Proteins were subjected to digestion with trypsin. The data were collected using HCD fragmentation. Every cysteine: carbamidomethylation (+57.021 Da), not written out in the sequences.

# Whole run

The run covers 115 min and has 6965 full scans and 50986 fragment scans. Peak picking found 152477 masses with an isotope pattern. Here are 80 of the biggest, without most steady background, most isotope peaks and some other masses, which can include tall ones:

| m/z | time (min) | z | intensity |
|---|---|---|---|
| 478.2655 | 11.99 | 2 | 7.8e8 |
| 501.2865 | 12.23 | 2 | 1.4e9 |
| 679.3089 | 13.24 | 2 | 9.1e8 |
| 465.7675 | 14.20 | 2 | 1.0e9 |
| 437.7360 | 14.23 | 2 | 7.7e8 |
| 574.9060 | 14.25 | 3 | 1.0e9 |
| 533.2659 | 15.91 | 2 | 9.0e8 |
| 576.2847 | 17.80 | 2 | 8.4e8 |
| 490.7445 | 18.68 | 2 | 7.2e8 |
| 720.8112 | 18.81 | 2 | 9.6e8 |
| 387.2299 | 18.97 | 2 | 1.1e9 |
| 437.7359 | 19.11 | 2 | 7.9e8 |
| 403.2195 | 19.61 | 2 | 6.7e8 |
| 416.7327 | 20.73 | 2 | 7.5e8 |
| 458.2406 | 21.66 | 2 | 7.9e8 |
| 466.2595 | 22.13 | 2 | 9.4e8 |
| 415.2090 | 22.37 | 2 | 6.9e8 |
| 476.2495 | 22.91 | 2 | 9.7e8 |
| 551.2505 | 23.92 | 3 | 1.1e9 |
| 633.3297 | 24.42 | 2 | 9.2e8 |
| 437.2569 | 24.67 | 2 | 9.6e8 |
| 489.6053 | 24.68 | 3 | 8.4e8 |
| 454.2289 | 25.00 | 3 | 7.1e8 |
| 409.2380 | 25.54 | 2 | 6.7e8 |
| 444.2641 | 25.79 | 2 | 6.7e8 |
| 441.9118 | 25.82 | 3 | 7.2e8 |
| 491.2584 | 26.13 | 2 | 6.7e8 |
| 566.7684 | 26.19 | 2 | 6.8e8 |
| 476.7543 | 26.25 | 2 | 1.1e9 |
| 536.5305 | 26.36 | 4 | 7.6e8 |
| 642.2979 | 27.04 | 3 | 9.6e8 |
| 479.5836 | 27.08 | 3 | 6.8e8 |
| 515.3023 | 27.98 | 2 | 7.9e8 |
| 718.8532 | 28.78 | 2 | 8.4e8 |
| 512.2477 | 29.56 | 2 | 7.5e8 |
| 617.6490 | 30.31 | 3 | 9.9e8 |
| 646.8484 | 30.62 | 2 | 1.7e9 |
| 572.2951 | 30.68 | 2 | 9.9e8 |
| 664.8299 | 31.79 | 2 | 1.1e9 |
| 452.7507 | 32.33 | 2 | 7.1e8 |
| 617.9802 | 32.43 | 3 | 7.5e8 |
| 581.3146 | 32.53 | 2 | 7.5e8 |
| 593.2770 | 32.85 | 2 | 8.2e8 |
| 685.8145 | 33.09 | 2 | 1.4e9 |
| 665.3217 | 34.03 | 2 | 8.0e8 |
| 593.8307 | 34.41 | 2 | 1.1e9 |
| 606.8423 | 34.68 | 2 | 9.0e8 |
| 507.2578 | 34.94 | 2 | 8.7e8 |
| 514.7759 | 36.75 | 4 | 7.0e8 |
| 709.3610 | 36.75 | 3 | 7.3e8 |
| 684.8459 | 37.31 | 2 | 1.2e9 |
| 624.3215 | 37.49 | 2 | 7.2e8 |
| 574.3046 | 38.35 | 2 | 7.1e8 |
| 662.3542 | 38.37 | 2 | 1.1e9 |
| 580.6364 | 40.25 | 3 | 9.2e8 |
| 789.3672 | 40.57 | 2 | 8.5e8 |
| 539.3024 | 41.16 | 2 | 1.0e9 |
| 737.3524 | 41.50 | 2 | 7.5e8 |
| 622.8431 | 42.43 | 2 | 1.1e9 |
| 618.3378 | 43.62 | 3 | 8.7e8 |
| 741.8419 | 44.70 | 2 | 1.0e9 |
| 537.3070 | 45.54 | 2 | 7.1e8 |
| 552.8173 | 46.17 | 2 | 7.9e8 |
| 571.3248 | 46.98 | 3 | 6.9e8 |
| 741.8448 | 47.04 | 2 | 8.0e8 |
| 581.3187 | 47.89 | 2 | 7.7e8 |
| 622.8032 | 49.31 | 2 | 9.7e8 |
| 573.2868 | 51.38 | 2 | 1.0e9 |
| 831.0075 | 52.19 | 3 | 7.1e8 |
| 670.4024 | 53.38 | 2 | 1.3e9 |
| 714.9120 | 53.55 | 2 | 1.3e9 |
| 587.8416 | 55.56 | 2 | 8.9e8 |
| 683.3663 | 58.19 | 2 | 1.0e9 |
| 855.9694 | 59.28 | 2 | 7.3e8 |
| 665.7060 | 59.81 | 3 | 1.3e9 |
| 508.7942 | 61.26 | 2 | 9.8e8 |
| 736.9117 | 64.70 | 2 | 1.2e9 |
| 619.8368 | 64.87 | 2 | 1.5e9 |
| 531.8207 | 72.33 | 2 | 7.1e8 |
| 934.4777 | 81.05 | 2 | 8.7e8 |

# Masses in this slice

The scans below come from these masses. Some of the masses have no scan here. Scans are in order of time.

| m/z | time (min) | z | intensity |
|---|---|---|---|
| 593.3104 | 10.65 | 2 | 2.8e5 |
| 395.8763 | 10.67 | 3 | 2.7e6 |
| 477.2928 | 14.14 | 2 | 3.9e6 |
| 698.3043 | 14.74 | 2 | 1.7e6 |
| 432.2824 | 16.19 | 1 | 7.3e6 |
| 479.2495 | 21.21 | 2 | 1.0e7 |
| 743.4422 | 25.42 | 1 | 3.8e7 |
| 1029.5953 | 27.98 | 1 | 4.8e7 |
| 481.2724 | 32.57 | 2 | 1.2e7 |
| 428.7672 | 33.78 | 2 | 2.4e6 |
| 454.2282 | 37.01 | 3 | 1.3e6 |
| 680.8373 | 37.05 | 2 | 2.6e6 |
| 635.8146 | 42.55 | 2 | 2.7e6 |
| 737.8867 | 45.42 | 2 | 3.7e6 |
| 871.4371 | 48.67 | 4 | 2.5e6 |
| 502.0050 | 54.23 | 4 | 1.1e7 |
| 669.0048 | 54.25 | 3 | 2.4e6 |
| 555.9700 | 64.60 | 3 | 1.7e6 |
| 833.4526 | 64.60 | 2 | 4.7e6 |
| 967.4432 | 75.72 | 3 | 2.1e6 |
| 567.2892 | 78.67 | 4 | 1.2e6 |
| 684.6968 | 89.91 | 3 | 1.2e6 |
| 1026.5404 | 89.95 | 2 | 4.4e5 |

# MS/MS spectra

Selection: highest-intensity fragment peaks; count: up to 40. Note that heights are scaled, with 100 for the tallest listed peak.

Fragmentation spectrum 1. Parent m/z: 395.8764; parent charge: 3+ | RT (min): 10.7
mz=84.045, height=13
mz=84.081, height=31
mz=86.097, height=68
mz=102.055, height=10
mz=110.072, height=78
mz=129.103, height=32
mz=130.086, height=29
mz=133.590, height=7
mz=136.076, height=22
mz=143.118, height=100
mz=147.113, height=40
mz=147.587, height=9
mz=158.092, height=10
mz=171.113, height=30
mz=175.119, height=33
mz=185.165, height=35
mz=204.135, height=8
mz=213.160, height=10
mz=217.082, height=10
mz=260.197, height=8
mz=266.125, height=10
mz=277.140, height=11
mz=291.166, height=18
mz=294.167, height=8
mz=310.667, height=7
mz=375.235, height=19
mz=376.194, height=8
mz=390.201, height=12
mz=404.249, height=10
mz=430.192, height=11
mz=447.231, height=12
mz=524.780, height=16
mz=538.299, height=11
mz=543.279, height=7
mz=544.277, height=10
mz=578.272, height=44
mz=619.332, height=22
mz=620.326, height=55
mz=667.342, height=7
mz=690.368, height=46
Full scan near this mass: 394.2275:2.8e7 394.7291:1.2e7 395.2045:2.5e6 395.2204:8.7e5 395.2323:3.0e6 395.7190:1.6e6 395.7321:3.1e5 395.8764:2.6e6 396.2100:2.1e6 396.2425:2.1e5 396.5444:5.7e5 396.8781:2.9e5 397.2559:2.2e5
What it could be: {"HRPQEYSIR": 0.99}
Ion assignments:
84.045 → imm. E-H2O
86.097 → imm. L/I
102.055 → imm. E
110.072 → imm. H
136.076 → imm. Y
147.587 → b2^2
158.092 → y1-NH3
175.119 → y1
277.140 → b2-NH3
294.167 → b2
375.235 → y3
390.201 → precursor-NH3^3
524.780 → y8^2
538.299 → y4
667.342 → y5

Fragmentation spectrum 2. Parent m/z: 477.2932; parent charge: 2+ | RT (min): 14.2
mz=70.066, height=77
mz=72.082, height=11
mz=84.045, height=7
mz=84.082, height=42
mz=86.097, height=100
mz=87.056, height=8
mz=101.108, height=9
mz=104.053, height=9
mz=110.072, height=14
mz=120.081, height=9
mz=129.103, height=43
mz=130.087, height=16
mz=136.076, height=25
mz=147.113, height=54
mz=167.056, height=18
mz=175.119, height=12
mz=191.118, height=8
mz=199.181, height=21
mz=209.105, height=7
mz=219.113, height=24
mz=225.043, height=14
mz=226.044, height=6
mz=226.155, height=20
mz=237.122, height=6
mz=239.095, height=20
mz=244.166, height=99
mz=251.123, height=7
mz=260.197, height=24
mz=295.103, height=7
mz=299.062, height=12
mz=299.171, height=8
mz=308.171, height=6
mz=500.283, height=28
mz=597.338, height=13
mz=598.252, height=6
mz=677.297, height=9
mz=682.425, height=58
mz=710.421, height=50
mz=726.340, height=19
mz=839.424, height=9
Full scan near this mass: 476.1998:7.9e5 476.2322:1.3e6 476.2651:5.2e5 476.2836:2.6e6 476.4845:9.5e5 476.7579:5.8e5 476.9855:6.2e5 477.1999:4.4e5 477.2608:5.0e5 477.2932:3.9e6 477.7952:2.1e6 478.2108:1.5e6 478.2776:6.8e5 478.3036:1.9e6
What it could be: {"TRIEPIPK": 0.98}
Ion assignments:
70.066 → imm. P
84.045 → imm. E-H2O
84.082 → imm. K-NH3
86.097 → imm. L/I
101.108 → imm. K
129.103 → y1-H2O
130.087 → y1-NH3
147.113 → y1
226.155 → y2-H2O
244.166 → y2
299.171 → b5^2
500.283 → b4
597.338 → b5
682.425 → a6
710.421 → b6

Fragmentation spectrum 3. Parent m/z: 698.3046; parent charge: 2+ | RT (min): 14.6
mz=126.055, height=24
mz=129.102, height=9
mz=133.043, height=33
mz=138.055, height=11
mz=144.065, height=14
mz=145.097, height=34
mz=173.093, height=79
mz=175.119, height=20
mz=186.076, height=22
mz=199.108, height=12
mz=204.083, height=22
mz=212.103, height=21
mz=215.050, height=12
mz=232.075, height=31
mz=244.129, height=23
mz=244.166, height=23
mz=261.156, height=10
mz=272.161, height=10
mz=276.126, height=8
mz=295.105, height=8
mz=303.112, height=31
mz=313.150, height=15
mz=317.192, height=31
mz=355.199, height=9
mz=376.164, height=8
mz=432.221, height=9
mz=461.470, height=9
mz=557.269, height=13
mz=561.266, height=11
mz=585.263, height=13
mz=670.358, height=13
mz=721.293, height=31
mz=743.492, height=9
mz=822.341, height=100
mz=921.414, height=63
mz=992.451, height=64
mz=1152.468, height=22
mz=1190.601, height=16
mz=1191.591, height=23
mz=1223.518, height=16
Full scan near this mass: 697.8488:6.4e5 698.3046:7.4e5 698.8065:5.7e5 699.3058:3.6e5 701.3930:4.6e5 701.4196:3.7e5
What it could be: {"TAACAVTCEDAAR": 0.99}
Ion assignments:
133.043 → imm. C(cam)
145.097 → a2
173.093 → b2
175.119 → y1
232.075 → int. AC
244.129 → b3
272.161 → int. AVT
303.112 → int. AAC
317.192 → y3
432.221 → y4
561.266 → y5
721.293 → y6
822.341 → y7
921.414 → y8
992.451 → y9
1152.468 → y10
1223.518 → y11

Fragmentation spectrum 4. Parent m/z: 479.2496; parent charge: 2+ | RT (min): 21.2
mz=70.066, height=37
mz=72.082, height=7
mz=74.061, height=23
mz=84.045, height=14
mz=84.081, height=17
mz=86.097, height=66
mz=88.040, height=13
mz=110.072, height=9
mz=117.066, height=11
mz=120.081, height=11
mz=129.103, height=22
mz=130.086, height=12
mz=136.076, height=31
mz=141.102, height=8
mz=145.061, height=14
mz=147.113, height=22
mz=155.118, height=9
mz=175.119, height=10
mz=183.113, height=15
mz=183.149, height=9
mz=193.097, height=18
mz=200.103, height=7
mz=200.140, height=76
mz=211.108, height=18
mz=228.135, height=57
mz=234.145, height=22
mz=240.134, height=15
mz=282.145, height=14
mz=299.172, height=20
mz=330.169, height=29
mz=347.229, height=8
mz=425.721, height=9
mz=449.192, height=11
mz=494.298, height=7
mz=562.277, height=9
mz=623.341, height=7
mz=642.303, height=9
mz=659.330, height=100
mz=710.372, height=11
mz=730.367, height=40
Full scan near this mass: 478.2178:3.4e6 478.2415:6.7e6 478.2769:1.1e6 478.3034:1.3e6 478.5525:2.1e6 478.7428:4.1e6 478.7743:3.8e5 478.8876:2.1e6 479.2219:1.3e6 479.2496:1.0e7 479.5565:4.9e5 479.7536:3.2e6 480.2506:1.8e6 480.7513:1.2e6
What it could be: {"NLAPLCNR": 0.99}
Ion assignments:
70.066 → imm. P
86.097 → imm. L/I
175.119 → y1
200.140 → a2
211.108 → b2-NH3
228.135 → b2
282.145 → b3-NH3
299.172 → b3
330.169 → y5^2
449.192 → y3
562.277 → y4
642.303 → y5-NH3
659.330 → y5
730.367 → y6

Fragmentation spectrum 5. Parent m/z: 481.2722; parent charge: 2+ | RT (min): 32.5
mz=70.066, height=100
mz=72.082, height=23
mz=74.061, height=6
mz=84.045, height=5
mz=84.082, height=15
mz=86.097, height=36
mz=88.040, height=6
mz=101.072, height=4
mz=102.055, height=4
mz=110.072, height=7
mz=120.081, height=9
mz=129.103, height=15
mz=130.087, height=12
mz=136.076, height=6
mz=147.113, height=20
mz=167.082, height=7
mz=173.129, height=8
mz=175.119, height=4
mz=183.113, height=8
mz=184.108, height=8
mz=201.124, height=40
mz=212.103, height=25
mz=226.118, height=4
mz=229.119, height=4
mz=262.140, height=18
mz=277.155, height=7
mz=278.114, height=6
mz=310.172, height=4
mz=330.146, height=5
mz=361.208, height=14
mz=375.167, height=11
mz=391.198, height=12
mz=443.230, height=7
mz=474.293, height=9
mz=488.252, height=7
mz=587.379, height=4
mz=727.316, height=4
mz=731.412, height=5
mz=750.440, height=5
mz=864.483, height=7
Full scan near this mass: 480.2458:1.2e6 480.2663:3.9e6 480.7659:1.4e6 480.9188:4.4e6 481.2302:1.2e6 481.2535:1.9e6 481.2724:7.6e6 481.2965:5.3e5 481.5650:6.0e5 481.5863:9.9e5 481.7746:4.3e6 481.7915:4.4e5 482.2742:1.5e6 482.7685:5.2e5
What it could be: {"PNYLIVDK": 0.99}
Ion assignments:
70.066 → imm. P
72.082 → imm. V
84.082 → imm. K-NH3
86.097 → imm. L/I
88.040 → imm. D
129.103 → y1-H2O
130.087 → y1-NH3
136.076 → imm. Y
147.113 → y1
184.108 → a2
212.103 → b2
262.140 → y2
277.155 → int. YL
278.114 → int. NY
361.208 → y3
375.167 → b3
391.198 → int. NYL
474.293 → y4
488.252 → b4
587.379 → y5
750.440 → y6
864.483 → y7

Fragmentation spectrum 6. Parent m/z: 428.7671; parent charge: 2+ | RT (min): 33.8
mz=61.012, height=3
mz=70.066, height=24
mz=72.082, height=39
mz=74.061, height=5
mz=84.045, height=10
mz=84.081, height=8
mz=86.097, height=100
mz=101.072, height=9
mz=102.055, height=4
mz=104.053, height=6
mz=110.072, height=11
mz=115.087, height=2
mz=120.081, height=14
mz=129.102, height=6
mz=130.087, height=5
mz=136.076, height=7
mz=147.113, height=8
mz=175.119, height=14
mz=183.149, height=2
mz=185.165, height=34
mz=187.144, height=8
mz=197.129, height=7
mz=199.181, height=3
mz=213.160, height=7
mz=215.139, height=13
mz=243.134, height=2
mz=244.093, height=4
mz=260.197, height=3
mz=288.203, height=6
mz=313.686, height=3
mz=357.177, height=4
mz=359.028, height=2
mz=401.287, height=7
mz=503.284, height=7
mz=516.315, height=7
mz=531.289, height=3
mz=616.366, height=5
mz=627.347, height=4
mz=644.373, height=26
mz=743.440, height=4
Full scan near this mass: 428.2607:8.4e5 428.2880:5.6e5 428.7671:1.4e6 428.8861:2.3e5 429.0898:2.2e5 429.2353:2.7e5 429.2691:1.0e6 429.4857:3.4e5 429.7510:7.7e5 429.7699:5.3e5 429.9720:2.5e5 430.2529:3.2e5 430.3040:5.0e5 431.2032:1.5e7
What it could be: {"LVQDILR": 0.98}
Ion assignments:
72.082 → imm. V
84.045 → imm. Q-NH3
86.097 → imm. L/I
101.072 → imm. Q
175.119 → y1
185.165 → a2
213.160 → b2
244.093 → int. QD
288.203 → y2
313.686 → y5-H2O^2
357.177 → int. QDI
401.287 → y3
516.315 → y4
627.347 → y5-NH3
644.373 → y5
743.440 → y6

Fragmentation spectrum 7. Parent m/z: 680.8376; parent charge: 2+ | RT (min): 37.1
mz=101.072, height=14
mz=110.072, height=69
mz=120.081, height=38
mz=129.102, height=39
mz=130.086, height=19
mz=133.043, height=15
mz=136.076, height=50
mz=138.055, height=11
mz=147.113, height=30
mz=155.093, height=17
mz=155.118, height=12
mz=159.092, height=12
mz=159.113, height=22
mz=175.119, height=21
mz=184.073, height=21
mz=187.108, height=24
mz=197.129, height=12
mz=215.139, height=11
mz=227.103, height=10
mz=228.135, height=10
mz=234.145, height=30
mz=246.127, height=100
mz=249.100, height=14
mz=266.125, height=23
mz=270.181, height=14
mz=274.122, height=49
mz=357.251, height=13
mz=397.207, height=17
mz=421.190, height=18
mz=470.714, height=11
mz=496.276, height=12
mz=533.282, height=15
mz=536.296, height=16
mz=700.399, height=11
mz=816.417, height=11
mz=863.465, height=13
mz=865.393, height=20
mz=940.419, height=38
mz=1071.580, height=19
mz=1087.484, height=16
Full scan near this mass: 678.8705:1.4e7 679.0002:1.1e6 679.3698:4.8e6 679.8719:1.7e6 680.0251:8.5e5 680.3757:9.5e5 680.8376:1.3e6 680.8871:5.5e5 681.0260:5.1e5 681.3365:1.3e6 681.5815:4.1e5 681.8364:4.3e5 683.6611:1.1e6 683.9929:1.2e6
What it could be: {"HQQGWLDVYSK": 0.99}
Ion assignments:
101.072 → imm. Q
110.072 → imm. H
129.102 → y1-H2O
130.086 → y1-NH3
136.076 → imm. Y
147.113 → y1
159.092 → imm. W
234.145 → y2
249.100 → b2-NH3
266.125 → b2
397.207 → y3
496.276 → y4
865.393 → b7

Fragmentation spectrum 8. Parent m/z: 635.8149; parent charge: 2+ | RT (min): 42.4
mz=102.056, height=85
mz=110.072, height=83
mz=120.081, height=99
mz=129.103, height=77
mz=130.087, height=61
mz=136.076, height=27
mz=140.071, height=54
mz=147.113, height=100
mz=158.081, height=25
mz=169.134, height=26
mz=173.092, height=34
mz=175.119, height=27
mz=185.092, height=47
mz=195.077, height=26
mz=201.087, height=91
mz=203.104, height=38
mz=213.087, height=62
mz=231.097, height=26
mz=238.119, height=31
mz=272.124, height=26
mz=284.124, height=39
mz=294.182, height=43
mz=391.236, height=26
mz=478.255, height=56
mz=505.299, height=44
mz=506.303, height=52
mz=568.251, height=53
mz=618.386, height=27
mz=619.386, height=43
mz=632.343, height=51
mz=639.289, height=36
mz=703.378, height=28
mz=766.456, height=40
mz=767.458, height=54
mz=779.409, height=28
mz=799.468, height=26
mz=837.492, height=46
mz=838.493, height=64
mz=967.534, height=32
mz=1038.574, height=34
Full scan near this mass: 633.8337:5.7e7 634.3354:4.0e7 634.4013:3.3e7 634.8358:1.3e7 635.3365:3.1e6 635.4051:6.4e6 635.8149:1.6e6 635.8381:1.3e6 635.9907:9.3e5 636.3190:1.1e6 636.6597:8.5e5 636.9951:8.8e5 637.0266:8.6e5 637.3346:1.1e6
What it could be: {"YN[-17.0265]GIHAPGSPFK": 0.35}
Ion assignments:
110.072 → imm. H
120.081 → imm. F
129.103 → y1-H2O
130.087 → y1-NH3
136.076 → imm. Y
147.113 → y1
294.182 → y2
391.236 → y3
568.251 → b5
632.343 → y6
639.289 → b6
703.378 → y7

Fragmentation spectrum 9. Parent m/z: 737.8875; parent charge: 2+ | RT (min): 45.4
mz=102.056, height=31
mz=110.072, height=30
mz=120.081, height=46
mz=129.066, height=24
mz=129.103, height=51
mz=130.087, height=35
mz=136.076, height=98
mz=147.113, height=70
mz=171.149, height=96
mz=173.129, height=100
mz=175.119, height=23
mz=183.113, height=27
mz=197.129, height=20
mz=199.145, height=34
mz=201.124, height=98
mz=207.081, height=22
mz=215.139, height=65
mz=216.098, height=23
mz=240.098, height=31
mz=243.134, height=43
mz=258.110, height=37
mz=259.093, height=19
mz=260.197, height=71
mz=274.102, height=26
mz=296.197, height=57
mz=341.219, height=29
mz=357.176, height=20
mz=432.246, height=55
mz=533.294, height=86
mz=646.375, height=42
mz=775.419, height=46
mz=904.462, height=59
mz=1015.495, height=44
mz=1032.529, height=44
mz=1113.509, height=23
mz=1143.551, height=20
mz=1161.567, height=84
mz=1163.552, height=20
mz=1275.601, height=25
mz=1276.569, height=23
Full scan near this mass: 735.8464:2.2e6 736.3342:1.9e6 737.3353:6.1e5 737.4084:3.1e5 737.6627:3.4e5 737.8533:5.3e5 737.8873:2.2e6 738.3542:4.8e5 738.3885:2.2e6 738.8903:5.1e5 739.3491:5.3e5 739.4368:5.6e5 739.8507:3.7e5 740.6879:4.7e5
What it could be: {"LSIEQEEITGDLK": 0.99}
Ion assignments:
102.056 → imm. E
129.103 → y1-H2O
130.087 → y1-NH3
147.113 → y1
173.129 → a2
183.113 → b2-H2O
197.129 → int. IT-H2O
201.124 → b2
215.139 → int. IT
240.098 → int. EQ-H2O
243.134 → int. IE
258.110 → int. EQ
259.093 → int. EE
260.197 → y2
274.102 → int. TGD
296.197 → b3-H2O
432.246 → y4
533.294 → y5
646.375 → y6
775.419 → y7
904.462 → y8
1015.495 → y9-NH3
1032.529 → y9
1143.551 → y10-H2O
1161.567 → y10

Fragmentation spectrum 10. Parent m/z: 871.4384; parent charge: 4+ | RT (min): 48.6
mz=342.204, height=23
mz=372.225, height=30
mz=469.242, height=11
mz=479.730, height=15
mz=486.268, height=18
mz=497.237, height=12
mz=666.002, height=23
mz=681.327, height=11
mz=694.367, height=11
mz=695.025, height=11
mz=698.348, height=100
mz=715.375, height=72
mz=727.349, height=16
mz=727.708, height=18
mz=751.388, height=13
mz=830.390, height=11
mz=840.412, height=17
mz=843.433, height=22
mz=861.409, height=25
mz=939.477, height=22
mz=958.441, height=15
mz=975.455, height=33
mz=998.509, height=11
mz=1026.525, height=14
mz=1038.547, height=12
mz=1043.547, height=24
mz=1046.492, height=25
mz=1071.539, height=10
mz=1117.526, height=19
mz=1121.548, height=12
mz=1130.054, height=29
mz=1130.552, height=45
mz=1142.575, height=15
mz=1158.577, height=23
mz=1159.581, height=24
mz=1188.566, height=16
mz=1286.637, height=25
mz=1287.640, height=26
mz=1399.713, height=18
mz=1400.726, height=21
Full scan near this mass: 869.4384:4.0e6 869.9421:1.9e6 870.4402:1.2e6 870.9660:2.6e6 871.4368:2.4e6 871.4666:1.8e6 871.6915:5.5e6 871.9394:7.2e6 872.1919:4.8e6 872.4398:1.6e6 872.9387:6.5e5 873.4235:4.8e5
What it could be: {"VSPDGNLTEIVVPSGAHGSHVAGIAAANYPDNPQK": 0.90}
Ion assignments:
342.204 → int. EIV
372.225 → y3
469.242 → y4-NH3
486.268 → y4
497.237 → int. PDGNL
681.327 → y6-NH3
698.348 → y6
861.409 → y7
975.455 → y8
1046.492 → y9
1117.526 → y10
1121.548 → y23-NH3^2
1130.054 → y23^2
1130.552 → y23^2+i
1188.566 → y11

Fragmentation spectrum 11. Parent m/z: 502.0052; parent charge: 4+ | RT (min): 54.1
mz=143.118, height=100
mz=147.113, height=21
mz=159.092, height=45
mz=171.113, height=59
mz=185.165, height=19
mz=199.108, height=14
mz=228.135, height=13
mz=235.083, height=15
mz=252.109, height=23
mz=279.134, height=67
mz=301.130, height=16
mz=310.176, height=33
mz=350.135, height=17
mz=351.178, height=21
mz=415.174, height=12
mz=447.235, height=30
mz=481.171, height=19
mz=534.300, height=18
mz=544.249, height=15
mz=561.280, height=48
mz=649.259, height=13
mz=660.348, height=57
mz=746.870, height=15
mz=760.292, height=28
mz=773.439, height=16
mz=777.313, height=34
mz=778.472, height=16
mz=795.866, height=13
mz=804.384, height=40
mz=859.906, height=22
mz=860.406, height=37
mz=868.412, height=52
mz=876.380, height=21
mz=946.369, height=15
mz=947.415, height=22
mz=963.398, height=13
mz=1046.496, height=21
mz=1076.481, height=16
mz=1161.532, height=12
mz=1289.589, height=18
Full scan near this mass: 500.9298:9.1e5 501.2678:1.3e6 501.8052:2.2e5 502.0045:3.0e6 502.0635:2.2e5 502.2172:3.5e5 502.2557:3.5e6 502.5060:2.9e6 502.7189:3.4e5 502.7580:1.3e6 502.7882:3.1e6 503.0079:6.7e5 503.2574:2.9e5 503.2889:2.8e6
What it could be: {"VAVQDDRFDWLVNHYK": 0.99}
Ion assignments:
143.118 → a2
147.113 → y1
159.092 → imm. W
171.113 → b2
228.135 → int. VQ
252.109 → int. NH
301.130 → int. HY
310.176 → y2
351.178 → int. VNH
415.174 → int. NHY
447.235 → y3
544.249 → y4-NH3
561.280 → y4
660.348 → y5
746.870 → y11^2
773.439 → y6
795.866 → y12-NH3^2
804.384 → y12^2
859.906 → y13-NH3^2
860.406 → y13-NH3^2+i
868.412 → y13^2
1046.496 → b9

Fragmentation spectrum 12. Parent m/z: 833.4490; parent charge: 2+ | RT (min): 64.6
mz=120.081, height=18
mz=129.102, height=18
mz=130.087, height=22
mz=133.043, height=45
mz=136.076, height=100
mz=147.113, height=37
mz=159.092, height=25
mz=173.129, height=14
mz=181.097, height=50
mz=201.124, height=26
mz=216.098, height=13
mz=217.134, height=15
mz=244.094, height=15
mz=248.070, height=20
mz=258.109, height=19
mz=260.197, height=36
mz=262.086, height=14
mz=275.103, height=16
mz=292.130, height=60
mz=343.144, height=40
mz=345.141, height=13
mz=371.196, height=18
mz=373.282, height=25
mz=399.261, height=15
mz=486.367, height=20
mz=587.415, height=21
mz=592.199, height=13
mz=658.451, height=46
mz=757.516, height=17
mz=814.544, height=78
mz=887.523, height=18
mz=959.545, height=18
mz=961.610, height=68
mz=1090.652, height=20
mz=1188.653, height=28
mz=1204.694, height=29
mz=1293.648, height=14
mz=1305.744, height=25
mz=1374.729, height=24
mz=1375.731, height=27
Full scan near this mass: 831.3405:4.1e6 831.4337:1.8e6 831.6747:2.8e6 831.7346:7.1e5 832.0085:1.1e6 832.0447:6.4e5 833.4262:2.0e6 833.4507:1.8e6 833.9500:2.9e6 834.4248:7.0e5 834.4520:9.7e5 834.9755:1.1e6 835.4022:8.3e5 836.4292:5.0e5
What it could be: {"ISCTNEFGVATLLIK": 0.99}
Ion assignments:
120.081 → imm. F
129.102 → y1-H2O
130.087 → y1-NH3
133.043 → imm. C(cam)
147.113 → y1
173.129 → a2
201.124 → b2
216.098 → int. TN
244.094 → int. NE
248.070 → int. SC
260.197 → y2
262.086 → int. CT
343.144 → b3-H2O
345.141 → int. TNE
373.282 → y3
399.261 → y8-NH3^2
486.367 → y4
587.415 → y5
658.451 → y6
757.516 → y7
814.544 → y8
961.610 → y9
1090.652 → y10
1204.694 → y11
1305.744 → y12

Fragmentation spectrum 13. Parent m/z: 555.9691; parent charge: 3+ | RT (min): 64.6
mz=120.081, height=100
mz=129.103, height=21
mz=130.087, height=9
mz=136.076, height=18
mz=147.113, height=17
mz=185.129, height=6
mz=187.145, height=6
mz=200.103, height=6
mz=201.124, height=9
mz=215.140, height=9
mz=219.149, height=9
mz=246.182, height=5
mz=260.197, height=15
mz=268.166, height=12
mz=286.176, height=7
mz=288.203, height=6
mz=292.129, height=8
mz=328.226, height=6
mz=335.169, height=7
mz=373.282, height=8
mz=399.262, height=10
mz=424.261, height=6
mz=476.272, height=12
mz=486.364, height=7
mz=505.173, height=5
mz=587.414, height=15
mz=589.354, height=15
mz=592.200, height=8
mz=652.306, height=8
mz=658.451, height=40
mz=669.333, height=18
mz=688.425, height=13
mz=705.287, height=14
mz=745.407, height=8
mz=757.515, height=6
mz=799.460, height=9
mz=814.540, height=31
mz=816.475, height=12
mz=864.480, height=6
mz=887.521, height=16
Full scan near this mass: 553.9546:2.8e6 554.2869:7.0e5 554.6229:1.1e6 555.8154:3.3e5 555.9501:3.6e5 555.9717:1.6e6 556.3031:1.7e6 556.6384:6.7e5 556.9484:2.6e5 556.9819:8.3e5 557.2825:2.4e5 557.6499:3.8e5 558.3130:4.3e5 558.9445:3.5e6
Same neutral mass as scan 12, at another charge and at about the same time. The peaks in common include scan 12's y1, y2, y3, y4, y5, y6, y7 and y8.
What it could be: {"ISCTNEFGVATLLIK": 0.99}
Ion assignments:
120.081 → imm. F
129.103 → y1-H2O
130.087 → y1-NH3
147.113 → y1
187.145 → y3^2
201.124 → b2
215.140 → int. TL
260.197 → y2
268.166 → int. ATL-H2O
286.176 → int. ATL
328.226 → int. TLL
373.282 → y3
399.262 → y8-NH3^2
486.364 → y4
505.173 → int. CTNE
587.414 → y5
658.451 → y6
705.287 → b6
757.515 → y7
814.540 → y8

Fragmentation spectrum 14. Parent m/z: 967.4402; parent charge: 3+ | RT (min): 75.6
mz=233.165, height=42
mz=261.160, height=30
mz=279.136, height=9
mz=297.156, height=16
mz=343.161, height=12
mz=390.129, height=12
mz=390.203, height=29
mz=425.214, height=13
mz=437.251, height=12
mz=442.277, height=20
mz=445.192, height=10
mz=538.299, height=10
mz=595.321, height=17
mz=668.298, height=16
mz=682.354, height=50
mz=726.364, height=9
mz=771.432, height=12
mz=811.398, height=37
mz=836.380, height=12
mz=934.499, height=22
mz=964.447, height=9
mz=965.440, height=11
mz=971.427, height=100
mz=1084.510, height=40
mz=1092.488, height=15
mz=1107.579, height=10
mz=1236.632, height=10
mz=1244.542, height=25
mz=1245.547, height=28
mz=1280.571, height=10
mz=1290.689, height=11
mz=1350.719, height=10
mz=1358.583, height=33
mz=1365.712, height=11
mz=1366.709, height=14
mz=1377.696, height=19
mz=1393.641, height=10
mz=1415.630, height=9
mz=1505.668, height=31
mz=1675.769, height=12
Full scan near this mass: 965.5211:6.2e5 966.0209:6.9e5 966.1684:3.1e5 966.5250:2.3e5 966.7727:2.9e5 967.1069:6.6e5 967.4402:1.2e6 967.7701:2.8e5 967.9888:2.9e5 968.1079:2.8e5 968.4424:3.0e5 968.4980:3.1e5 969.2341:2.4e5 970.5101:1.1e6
What it could be: {"FIEYDPAQQMGIFNCICESGTYVR with an M+2 precursor": 0.99}
Ion assignments:
233.165 → a2
261.160 → b2
297.156 → int. PAQ
390.203 → b3
425.214 → int. PAQQ
437.251 → y3
538.299 → y4
595.321 → y5
668.298 → b5
682.354 → y6
811.398 → y7
836.380 → b7
964.447 → b8
971.427 → y8
1084.510 → y9
1092.488 → b9
1244.542 → y10
1245.547 → y10+i
1280.571 → b11
1358.583 → y11
1393.641 → b12
1505.668 → y12
1675.769 → y14

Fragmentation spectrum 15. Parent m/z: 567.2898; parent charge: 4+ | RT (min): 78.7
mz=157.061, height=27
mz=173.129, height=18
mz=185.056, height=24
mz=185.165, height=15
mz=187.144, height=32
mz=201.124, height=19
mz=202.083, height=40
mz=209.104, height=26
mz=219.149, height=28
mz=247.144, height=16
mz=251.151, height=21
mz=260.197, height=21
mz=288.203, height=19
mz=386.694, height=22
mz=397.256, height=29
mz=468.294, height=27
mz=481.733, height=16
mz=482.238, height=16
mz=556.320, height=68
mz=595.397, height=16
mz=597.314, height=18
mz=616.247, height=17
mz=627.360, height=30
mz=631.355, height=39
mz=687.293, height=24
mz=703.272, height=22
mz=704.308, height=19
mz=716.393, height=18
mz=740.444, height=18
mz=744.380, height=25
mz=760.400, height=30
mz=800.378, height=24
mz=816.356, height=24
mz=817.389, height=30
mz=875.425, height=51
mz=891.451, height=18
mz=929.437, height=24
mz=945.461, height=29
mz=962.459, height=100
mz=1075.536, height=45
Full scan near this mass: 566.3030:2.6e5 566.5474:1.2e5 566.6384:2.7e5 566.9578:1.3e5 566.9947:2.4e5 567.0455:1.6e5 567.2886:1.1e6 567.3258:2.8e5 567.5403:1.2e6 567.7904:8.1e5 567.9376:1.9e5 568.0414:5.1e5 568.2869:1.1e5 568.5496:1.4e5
What it could be: {"SNFFHAIQFVLSDEYAHLK": 0.99}
Ion assignments:
173.129 → int. LS-CO
185.056 → b2-NH3
201.124 → int. LS
202.083 → b2
209.104 → int. HA
219.149 → int. FV-CO
247.144 → int. FV
251.151 → int. HL
260.197 → y2
397.256 → y3
468.294 → y4
481.733 → y8^2
482.238 → y8^2+i
616.247 → b5-NH3
631.355 → y5
687.293 → b6-NH3
704.308 → b6
760.400 → y6
800.378 → b7-NH3
875.425 → y7
945.461 → b8
962.459 → y8
1075.536 → y9

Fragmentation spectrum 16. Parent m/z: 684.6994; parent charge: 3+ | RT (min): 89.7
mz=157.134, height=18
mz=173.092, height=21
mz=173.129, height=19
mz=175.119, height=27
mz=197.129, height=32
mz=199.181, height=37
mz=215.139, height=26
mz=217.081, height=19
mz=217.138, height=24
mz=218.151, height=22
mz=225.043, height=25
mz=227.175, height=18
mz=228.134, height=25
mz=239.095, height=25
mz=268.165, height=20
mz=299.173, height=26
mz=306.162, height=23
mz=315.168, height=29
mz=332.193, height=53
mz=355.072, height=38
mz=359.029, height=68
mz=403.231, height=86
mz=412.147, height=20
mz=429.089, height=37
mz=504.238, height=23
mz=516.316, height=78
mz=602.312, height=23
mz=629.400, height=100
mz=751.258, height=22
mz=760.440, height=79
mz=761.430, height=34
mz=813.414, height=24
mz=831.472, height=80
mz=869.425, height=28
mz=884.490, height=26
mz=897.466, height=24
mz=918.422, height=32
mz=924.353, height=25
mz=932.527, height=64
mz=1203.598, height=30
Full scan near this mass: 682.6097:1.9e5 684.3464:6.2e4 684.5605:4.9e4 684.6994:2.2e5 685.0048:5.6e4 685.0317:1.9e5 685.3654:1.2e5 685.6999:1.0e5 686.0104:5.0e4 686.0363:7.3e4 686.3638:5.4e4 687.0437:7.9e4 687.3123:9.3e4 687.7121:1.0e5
What it could be: {"LGGESYTVEALTAMILANAK": 0.90}
Ion assignments:
173.092 → int. TA
197.129 → int. LT-H2O
199.181 → int. IL-CO
215.139 → int. LT
217.081 → int. ES
218.151 → y2
227.175 → int. IL
228.134 → b3
299.173 → int. LAN
315.168 → y3-NH3
332.193 → y3
403.231 → y4
516.316 → y5
629.400 → y6
760.440 → y7
831.472 → y8
918.422 → b9-H2O
932.527 → y9
1203.598 → b12-H2O

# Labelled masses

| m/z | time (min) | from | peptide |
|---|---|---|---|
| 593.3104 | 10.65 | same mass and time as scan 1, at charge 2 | HRPQEYSIR |
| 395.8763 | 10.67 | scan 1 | HRPQEYSIR |
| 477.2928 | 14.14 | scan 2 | TRIEPIPK |
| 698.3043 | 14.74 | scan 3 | TAACAVTCEDAAR |
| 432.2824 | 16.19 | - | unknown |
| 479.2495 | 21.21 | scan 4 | NLAPLCNR |
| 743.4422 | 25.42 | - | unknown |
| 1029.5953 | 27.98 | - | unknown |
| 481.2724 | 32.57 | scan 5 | PNYLIVDK |
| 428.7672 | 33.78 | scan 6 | LVQDILR |
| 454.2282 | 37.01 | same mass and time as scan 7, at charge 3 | HQQGWLDVYSK |
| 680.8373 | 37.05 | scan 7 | HQQGWLDVYSK |
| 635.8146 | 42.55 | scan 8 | YN[-17.0265]GIHAPGSPFK (only a guess) |
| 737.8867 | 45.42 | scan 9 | LSIEQEEITGDLK |
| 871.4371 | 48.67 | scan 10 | VSPDGNLTEIVVPSGAHGSHVAGIAAANYPDNPQK |
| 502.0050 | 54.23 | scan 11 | VAVQDDRFDWLVNHYK |
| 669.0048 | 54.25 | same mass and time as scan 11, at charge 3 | VAVQDDRFDWLVNHYK |
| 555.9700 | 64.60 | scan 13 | ISCTNEFGVATLLIK |
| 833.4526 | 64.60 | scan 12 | ISCTNEFGVATLLIK |
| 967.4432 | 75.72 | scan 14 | FIEYDPAQQMGIFNCICESGTYVR with an M+2 precursor |
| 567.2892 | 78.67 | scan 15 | SNFFHAIQFVLSDEYAHLK |
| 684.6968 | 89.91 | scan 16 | LGGESYTVEALTAMILANAK |
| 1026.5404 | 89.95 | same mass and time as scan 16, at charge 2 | LGGESYTVEALTAMILANAK |